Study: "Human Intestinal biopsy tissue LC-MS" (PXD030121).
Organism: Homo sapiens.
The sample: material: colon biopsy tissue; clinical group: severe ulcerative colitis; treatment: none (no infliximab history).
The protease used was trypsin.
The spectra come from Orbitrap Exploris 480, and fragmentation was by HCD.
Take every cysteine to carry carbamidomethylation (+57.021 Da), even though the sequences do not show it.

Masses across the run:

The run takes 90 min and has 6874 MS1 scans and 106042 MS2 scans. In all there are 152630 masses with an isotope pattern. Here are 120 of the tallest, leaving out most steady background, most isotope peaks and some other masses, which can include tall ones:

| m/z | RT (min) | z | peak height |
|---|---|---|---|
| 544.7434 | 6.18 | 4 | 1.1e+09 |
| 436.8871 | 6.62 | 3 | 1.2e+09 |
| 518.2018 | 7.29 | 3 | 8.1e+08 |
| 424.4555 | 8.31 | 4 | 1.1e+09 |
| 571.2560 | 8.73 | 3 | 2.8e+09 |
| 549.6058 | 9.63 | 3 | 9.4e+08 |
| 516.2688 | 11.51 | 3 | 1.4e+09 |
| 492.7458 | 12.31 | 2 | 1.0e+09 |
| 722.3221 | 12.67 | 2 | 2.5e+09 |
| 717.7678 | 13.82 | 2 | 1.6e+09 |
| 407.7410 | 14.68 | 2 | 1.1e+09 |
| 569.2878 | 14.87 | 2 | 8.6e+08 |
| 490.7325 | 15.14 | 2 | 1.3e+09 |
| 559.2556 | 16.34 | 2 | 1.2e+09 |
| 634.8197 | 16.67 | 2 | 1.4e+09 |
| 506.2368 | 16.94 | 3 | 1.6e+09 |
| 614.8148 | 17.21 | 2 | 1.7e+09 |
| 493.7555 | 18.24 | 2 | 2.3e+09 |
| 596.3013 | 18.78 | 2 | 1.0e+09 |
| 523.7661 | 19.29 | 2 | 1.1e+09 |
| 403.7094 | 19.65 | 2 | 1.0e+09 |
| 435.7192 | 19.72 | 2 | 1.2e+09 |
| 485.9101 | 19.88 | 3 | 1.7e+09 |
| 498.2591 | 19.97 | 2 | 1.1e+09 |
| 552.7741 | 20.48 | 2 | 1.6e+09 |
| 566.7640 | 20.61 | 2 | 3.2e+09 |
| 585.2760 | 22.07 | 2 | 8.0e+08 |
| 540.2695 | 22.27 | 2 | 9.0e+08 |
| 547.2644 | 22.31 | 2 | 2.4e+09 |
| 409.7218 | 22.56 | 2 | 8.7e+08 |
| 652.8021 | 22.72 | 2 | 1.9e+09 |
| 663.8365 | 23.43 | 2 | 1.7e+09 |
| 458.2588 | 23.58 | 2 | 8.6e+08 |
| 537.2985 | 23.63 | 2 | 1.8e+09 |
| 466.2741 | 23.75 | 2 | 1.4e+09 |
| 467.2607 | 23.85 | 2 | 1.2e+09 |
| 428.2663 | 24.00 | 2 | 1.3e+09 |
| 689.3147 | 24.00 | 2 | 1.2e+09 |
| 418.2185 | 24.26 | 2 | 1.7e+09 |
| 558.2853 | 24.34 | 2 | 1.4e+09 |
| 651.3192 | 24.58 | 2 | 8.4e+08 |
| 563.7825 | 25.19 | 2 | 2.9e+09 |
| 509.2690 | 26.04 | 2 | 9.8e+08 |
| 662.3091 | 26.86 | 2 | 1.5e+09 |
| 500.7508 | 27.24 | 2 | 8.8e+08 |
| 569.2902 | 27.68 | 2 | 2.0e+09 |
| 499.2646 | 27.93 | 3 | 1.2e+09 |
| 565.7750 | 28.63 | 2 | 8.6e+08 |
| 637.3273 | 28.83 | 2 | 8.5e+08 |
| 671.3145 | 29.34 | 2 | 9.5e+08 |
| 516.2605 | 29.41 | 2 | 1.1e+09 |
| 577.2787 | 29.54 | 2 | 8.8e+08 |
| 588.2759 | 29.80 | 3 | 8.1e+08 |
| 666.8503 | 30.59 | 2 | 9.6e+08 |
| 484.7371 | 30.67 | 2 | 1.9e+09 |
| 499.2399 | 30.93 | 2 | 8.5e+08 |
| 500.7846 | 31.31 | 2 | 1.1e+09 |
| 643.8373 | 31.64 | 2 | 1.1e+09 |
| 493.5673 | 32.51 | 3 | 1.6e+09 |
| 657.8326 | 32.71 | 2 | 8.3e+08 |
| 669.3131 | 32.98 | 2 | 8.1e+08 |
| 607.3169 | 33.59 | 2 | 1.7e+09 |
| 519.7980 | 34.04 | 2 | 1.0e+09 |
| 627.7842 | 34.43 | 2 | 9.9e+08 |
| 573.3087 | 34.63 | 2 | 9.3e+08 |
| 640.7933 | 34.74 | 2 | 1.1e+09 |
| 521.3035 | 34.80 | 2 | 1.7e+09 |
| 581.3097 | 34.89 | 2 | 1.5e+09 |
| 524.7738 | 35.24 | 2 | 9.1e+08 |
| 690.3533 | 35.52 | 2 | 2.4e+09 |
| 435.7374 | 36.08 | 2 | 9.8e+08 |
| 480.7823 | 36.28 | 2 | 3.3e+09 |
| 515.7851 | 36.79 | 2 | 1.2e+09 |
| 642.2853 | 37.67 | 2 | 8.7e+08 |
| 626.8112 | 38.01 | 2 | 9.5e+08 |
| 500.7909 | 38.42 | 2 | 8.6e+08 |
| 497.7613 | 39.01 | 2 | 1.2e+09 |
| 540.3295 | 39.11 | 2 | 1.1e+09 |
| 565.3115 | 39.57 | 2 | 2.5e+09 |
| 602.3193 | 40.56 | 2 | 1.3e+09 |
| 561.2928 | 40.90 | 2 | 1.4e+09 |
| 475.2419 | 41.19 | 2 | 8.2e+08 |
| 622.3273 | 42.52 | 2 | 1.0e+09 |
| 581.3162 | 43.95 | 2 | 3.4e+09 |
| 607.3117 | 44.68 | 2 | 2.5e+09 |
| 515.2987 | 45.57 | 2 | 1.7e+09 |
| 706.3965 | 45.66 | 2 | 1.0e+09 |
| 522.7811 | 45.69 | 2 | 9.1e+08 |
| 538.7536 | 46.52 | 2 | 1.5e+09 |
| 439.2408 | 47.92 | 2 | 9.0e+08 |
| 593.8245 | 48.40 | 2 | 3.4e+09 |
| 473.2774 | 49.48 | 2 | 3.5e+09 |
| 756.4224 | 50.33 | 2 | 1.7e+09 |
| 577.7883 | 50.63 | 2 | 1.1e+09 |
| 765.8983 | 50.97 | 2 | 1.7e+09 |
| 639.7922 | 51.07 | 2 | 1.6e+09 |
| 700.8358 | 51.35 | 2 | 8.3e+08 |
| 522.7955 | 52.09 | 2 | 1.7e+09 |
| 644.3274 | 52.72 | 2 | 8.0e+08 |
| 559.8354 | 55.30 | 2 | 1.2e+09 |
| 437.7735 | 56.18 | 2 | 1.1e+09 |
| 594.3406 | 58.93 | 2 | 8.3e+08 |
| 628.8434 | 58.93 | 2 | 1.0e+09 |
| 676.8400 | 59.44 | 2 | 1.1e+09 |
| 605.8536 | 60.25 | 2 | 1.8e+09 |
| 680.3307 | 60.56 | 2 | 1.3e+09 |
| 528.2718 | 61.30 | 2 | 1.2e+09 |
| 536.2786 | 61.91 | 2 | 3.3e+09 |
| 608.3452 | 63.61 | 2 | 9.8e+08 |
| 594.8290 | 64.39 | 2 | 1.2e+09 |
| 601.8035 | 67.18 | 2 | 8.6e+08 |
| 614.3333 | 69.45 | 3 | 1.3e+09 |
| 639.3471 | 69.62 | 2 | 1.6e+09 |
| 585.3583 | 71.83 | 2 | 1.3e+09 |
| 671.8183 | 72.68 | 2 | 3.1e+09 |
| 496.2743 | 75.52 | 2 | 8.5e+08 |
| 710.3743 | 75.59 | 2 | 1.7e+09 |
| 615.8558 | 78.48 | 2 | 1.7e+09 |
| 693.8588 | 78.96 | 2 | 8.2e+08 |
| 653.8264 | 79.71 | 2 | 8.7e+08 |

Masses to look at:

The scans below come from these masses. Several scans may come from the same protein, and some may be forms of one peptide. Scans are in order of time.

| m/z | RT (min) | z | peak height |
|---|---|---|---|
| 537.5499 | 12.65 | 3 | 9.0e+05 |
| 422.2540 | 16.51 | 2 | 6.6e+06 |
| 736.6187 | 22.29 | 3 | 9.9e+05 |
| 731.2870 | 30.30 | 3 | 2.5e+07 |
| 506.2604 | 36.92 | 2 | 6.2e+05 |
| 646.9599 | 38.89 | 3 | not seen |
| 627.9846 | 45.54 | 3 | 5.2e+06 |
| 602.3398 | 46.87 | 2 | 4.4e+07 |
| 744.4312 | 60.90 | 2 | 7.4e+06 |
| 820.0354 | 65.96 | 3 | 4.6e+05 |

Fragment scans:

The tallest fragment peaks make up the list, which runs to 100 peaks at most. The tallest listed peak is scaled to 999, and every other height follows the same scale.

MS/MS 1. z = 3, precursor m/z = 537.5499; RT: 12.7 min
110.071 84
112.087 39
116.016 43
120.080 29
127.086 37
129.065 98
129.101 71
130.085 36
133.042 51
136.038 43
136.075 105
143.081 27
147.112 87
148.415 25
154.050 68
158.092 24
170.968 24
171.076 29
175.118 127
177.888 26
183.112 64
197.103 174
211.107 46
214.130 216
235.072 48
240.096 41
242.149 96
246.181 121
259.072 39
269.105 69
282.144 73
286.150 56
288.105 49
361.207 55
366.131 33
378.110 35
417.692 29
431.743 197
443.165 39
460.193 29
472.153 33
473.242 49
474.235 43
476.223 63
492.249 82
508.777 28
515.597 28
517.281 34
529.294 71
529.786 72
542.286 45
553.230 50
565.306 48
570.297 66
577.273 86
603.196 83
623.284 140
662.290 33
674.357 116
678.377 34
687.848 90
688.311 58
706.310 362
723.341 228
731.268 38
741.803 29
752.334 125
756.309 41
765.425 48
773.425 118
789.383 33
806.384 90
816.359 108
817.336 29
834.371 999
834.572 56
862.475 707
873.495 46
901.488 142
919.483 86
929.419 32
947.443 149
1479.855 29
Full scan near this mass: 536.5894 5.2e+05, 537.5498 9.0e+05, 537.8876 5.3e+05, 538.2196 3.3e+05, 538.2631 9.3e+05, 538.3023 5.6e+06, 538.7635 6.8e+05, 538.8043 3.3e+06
Likeliest peptide: MHSSCQQEMMDVK, 0.90
Assigned peaks:
y5+ 623.284
y6+ 752.334
y2+ 246.181
y1+ 147.112
immonium H 110.071
b5+ 603.196
y4+ 492.249
y1-H2O+ 129.101
b2+ 269.105
y3+ 361.207
immonium C(cam) 133.042
y4-H2O+ 474.235
b4+ 443.165
b6+ 731.268
y1-NH3+ 130.085
b6++ 366.131

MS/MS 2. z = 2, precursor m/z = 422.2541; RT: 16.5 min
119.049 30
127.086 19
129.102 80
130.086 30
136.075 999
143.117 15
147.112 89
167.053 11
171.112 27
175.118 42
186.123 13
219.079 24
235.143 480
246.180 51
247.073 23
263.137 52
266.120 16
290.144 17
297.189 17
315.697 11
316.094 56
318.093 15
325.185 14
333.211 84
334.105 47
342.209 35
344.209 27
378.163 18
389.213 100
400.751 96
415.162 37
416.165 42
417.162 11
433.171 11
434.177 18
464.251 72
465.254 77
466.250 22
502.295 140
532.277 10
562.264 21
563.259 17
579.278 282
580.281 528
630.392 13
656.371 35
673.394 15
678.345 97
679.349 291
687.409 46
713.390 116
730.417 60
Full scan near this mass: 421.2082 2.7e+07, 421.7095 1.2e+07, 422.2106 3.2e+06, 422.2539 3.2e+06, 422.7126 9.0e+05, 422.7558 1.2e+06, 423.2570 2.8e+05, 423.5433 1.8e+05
Likeliest peptide: LGK(carb)IVDR, 0.40 / other, 0.60
Assigned peaks:
y4+ 502.295
y6-NH3+ 713.390
y3+ 389.213
y6+ 730.417
y1+ 175.118
b3+ 342.209
y5-NH3+ 656.371
b2+ 171.112
y2+ 290.144
y5+ 673.394
a2+ 143.117
b3-NH3+ 325.185

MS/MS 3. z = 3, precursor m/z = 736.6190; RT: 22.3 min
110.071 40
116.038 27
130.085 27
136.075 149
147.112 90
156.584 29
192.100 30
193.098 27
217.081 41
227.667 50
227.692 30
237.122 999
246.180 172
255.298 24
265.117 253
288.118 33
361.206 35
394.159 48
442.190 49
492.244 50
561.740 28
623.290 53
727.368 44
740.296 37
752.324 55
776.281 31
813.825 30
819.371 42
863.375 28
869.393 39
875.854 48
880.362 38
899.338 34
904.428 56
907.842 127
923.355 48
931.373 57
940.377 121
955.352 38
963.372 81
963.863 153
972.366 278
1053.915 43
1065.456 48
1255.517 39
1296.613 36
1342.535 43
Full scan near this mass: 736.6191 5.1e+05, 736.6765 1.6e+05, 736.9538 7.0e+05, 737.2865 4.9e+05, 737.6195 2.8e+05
Against scan 1, the neutral mass is about 597.21 Da heavier. Shared peaks include scan 1's y1+, y2+, y3+, y4+, y5+ and y6+.
Likeliest peptide: TYEGMM(ox)HSSCQQEMMDVK, 0.70 / TYEGM(ox)MHSSCQQEMMDVK, 0.25
The doubt is over which residue is modified.
Assigned peaks, assuming the first:
a2+ 237.122
y16++ 972.366
b2+ 265.117
y2+ 246.180
y16-NH3++ 963.863
immonium Y 136.075
y15++ 907.842
y16-CH4SO++ 940.377
y1+ 147.112
y16-H2O++ 963.372
y6+ 752.324
y5+ 623.290
y4+ 492.244
y15-CH4SO++ 875.854
b3+ 394.159
y11+ 1342.535
y17++ 1053.915
immonium H 110.071
y10+ 1255.517
y12++ 740.296
y3+ 361.206
y15-NH3++ 899.338
y13++ 813.825
y7-NH3+ 863.375
y1-NH3+ 130.085

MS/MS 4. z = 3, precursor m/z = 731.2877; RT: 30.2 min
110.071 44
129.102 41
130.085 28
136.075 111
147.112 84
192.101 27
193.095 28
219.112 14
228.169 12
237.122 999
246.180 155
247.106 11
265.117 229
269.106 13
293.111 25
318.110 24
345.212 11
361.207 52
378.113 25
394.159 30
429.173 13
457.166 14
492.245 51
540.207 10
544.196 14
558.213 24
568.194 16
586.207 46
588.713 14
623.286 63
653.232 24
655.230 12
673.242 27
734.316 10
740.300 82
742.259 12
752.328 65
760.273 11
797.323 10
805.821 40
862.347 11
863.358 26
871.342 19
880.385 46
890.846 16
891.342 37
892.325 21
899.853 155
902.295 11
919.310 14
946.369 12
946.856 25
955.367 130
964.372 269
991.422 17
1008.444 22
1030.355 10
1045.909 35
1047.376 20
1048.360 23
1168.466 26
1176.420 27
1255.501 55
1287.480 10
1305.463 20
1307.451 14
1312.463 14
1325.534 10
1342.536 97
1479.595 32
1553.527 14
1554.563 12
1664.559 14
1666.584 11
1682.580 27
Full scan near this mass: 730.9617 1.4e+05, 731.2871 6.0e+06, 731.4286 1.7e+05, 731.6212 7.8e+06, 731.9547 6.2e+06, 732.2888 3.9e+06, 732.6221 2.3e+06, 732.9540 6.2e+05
Against scan 1, this peptide measures about 581.21 Da heavier. Shared peaks include that scan's y1+, y2+, y3+, y4+, y5+ and y6+. Moved by the same mass: that scan's b6+ to 1312.463 (b11+ here).
Likeliest peptide: TYEGMMHSSCQQEMMDVK, 0.99
Assigned peaks:
a2+ 237.122
y16++ 964.372
b2+ 265.117
y15++ 899.853
y2+ 246.180
y16-H2O++ 955.367
immonium Y 136.075
y11+ 1342.536
y1+ 147.112
y12++ 740.300
y6+ 752.328
y5+ 623.286
y10+ 1255.501
y3+ 361.207
y4+ 492.245
y7+ 880.385
immonium H 110.071
y1-H2O+ 129.102
y13++ 805.821
y15-NH3++ 891.342
y17++ 1045.909
y12+ 1479.595
b3+ 394.159
y1-NH3+ 130.085
y9+ 1168.466
y7-NH3+ 863.358
int(YE) 293.111
int(MMD) 378.113
int(EGM) 318.110
y8+ 1008.444
y14++ 871.342
y8-NH3+ 991.422
y15-H2O++ 890.846
b11+ 1312.463
int(GMMH) 457.166
int(MH) 269.106
y2-H2O+ 228.169
b2-H2O+ 247.106
y6-H2O+ 734.316

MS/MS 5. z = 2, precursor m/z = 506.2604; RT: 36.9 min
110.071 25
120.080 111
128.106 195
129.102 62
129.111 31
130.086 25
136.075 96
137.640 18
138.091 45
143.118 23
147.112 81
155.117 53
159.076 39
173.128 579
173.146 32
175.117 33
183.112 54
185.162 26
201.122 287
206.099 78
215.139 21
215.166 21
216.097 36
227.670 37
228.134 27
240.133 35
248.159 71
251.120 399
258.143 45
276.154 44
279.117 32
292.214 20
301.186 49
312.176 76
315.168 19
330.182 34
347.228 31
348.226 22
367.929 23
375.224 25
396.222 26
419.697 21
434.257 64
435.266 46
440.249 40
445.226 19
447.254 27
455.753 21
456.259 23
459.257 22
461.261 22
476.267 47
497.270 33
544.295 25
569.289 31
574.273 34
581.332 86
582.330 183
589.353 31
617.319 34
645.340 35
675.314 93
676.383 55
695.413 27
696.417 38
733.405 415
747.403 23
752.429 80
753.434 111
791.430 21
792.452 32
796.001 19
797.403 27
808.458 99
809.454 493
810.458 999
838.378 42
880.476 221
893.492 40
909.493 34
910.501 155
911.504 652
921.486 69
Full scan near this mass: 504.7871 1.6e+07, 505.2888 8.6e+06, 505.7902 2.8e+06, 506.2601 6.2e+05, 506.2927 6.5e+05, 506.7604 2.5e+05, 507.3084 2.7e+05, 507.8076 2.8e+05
Likeliest peptide: MFGSLTVEK, 0.99
Assigned peaks:
y7+ 733.405
a2+ 251.120
y8+ 880.476
immonium F 120.080
y1+ 147.112
y1-H2O+ 129.102
y6+ 676.383
y4+ 476.267
y2-H2O+ 258.143
y2+ 276.154
y6-NH3++ 330.182
b2+ 279.117
y5+ 589.353
y1-NH3+ 130.086
y3+ 375.224

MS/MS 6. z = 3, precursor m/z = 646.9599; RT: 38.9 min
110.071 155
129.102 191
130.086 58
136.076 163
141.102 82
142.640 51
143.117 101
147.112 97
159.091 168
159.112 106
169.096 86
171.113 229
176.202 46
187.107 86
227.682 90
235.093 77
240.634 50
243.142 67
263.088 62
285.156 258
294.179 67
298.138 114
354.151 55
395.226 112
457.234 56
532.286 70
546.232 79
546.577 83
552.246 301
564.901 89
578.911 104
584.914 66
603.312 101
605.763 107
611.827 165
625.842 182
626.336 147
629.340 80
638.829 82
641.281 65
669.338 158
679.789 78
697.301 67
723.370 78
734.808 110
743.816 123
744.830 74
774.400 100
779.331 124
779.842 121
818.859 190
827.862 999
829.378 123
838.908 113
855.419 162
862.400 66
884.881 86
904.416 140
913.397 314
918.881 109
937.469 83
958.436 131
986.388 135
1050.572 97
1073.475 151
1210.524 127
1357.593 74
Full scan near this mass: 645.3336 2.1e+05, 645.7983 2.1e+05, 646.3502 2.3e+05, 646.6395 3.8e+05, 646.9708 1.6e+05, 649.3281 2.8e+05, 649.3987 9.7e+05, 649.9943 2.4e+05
Likeliest peptide: LGNPAEFHDSSDHHTFK, 0.99
Assigned peaks:
y14++ 827.862
y16++ 913.397
y14+++ 552.246
b3+ 285.156
b2+ 171.113
y1-H2O+ 129.102
y14-H2O++ 818.859
y5+ 669.338
immonium H 110.071
y9+ 1073.475
y8+ 958.436
y10+ 1210.524
y13++ 779.331
y12++ 743.816
int(PAE) 298.138
y3+ 395.226
y12-H2O++ 734.808
y10++ 605.763
a2+ 143.117
y1+ 147.112
int(PA) 169.096
y15++ 884.881
int(PA-CO) 141.102
y11+ 1357.593
y4+ 532.286
y2+ 294.179
prec-NH3+++ 641.281
y1-NH3+ 130.086

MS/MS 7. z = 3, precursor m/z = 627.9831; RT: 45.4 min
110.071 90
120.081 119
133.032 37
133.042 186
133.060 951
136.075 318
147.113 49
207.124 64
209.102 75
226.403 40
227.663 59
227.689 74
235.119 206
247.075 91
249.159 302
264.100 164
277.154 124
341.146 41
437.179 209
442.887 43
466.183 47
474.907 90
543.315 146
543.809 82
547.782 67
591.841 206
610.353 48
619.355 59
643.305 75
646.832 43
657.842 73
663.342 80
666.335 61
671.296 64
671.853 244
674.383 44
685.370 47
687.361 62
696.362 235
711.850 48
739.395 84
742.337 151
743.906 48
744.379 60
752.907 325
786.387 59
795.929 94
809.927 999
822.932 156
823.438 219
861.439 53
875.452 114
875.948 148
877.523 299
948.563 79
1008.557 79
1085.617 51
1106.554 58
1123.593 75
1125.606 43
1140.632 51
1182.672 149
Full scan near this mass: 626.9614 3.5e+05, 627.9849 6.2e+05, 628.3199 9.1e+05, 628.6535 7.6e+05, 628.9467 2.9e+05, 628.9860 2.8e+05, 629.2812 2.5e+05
Likeliest peptide: YICPHAPVRPVTLNMN, 0.99
Assigned peaks:
b14++ 809.927
y1+ 133.060
b13++ 752.907
immonium Y 136.075
a2+ 249.159
b12++ 696.362
b3+ 437.179
int(PH) 235.119
immonium C(cam) 133.042
y2+ 264.100
b6+ 742.337
b15++ iso1 875.948
b2+ 277.154
b15++ 875.452
y2-NH3+ 247.075
immonium H 110.071
y10-NH3+ 1123.593
int(HA) 209.102
a5+ 643.305
b9++ 547.782
int(PH-CO) 207.124
b5+ 671.296
b12-H2O++ 687.361
b13-H2O++ 743.906
int(CPHA) 466.183

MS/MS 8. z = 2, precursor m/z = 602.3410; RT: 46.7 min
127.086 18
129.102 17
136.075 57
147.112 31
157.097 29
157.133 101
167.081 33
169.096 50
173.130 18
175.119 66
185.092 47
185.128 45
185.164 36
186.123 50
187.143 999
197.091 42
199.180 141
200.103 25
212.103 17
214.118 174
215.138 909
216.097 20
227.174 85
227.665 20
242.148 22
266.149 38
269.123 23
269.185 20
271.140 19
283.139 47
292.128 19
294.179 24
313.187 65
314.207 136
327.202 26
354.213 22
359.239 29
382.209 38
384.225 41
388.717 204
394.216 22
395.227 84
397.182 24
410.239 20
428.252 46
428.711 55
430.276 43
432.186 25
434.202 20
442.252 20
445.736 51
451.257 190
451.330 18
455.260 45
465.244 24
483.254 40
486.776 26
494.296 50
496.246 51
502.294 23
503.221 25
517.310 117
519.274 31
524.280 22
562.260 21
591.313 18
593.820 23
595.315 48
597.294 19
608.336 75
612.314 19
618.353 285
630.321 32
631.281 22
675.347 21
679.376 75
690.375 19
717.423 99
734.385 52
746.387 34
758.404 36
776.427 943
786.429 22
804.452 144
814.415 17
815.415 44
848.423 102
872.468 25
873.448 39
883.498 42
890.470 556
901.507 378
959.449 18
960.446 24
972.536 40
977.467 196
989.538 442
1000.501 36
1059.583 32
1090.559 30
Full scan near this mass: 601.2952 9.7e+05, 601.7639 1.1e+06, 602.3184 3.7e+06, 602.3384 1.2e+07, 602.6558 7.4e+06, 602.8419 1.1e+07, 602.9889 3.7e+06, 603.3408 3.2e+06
Likeliest peptide: TLVNPANVTFK, 0.99
Assigned peaks:
a2+ 187.143
y7+ 776.427
b2+ 215.138
y8+ 890.470
y9+ 989.538
y7++ 388.717
int(VN) 214.118
b3+ 314.207
y3+ 395.227
y5+ 608.336
y6+ 679.376
y8++ 445.736
int(VN-CO) 186.123
int(PA) 169.096
y4+ 494.296
int(NPA) 283.139
b4+ 428.252
int(PANVT) 483.254
y8-NH3+ 873.448
int(VNPA) 382.209
int(PANVTF) 630.321
y1+ 147.112
int(LVN) 327.202
int(NPAN) 397.182
y2+ 294.179
prec-NH3++ 593.820
b4-H2O+ 410.239
y5-NH3+ 591.313
int(NP) 212.103
y1-H2O+ 129.102
Probably co-isolated: ALQAAYGASAPSVTSAALR, 3+, precursor 602.32. Ions: y1+ 175.119, b2+ 185.128, b3+ 313.187, y3+ 359.239, b4+ 384.225, y4+ 430.276, b5+ 455.260, y5+ 517.310, y6+ 618.353, b7+ 675.347, y7+ 717.423, y8+ 804.452, y9+ 901.507

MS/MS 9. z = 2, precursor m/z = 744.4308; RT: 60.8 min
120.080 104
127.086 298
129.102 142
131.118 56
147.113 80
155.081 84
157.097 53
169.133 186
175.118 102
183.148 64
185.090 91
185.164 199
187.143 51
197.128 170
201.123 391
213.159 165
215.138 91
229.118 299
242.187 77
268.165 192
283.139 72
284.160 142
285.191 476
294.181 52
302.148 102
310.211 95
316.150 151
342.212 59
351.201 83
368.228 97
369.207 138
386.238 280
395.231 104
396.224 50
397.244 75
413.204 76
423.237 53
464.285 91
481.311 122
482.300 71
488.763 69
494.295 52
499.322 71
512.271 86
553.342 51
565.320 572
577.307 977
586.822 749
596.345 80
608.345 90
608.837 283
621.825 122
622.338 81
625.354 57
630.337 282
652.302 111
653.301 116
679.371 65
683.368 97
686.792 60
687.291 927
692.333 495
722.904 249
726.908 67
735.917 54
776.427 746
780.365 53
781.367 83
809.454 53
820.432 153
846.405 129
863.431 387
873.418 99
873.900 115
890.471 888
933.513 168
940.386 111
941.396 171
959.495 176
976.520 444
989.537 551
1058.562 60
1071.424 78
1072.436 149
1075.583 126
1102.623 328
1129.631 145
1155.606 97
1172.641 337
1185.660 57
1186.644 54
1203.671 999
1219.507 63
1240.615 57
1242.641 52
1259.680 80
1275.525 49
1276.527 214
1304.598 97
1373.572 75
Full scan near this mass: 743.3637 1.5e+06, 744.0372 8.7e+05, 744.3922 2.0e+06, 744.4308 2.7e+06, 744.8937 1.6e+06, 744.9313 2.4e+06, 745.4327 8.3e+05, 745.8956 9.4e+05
Relative to scan 8, this peptide measures about 284.18 Da heavier. Recurring here: that scan's y2+, y3+, y4+, y5+, y6+, y7+, y8+ and y9+. Moved by the same mass: that scan's b2+ to 499.322 (b4+ here).
Likeliest peptide: LK(carb)TLVNPANVTFK, 0.90
Assigned peaks:
y11+ 1203.671
y8+ 890.471
y7+ 776.427
y9+ 989.537
b2+ 285.191
y10+ 1102.623
b3+ 386.238
b2-NH3+ 268.165
y1-H2O+ 129.102
b3-NH3+ 369.207
b4-H2O+ 481.311
y3+ 395.231
immonium F 120.080
b3-H2O+ 368.228
y5+ 608.345
y1+ 147.113
int(NPA) 283.139
b4+ 499.322
b4-NH3+ 482.300
y6+ 679.371
y11-H2O+ 1185.660
prec-NH3++ 735.917
y11-NH3+ 1186.644
y4+ 494.295
y2+ 294.181

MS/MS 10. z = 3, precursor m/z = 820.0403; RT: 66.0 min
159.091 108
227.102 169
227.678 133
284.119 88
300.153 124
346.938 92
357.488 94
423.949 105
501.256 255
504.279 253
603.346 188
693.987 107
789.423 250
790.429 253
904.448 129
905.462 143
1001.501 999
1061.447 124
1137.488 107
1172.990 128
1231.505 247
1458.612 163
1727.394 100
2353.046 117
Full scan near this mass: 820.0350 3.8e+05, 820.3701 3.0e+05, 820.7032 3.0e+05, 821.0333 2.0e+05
Likeliest peptide: IADMFSHEENGPEPDWVLSER, 0.90
Assigned peaks:
y8+ 1001.501
y8++ 501.256
y4+ 504.279
y6+ iso1 790.429
y6+ 789.423
b11+ 1231.505
y5+ 603.346
int(PE) 227.102
y7+ 904.448
y20++ 1172.990
b3+ 300.153
immonium W 159.091
y19++ 1137.488

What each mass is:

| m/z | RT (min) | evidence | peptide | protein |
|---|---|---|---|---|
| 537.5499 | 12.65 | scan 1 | MHSSCQQEMMDVK | LYPLA1 |
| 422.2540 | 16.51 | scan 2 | LGK(carb)IVDR (only a guess) | RCN1, if the peptide is right |
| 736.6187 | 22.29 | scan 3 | TYEGMM(ox)HSSCQQEMMDVK (site uncertain) | LYPLA1 |
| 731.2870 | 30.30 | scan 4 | TYEGMMHSSCQQEMMDVK | LYPLA1 |
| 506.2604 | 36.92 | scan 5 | MFGSLTVEK | LYPLA1 |
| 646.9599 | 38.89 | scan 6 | LGNPAEFHDSSDHHTFK | RCN1 |
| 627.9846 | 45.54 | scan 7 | YICPHAPVRPVTLNMN | LYPLA1 |
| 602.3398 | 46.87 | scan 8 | TLVNPANVTFK | LYPLA1 |
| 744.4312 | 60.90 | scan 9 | LK(carb)TLVNPANVTFK | LYPLA1 |
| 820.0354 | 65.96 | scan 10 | IADMFSHEENGPEPDWVLSER | RCN1 |

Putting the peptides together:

- Scans 1, 3, 4, 5, 7, 8 and 9: 6 peptides of Acyl-protein thioesterase 1 (LYPLA1, O75608). These scans cover residues 51-66 and 180-219 of its 230 residues.
- Scans 6 and 10: 2 peptides of Reticulocalbin-1 (RCN1, Q15293). These scans cover residues 149-165 and 229-249 of its 331 residues. Scan 2 may belong here too.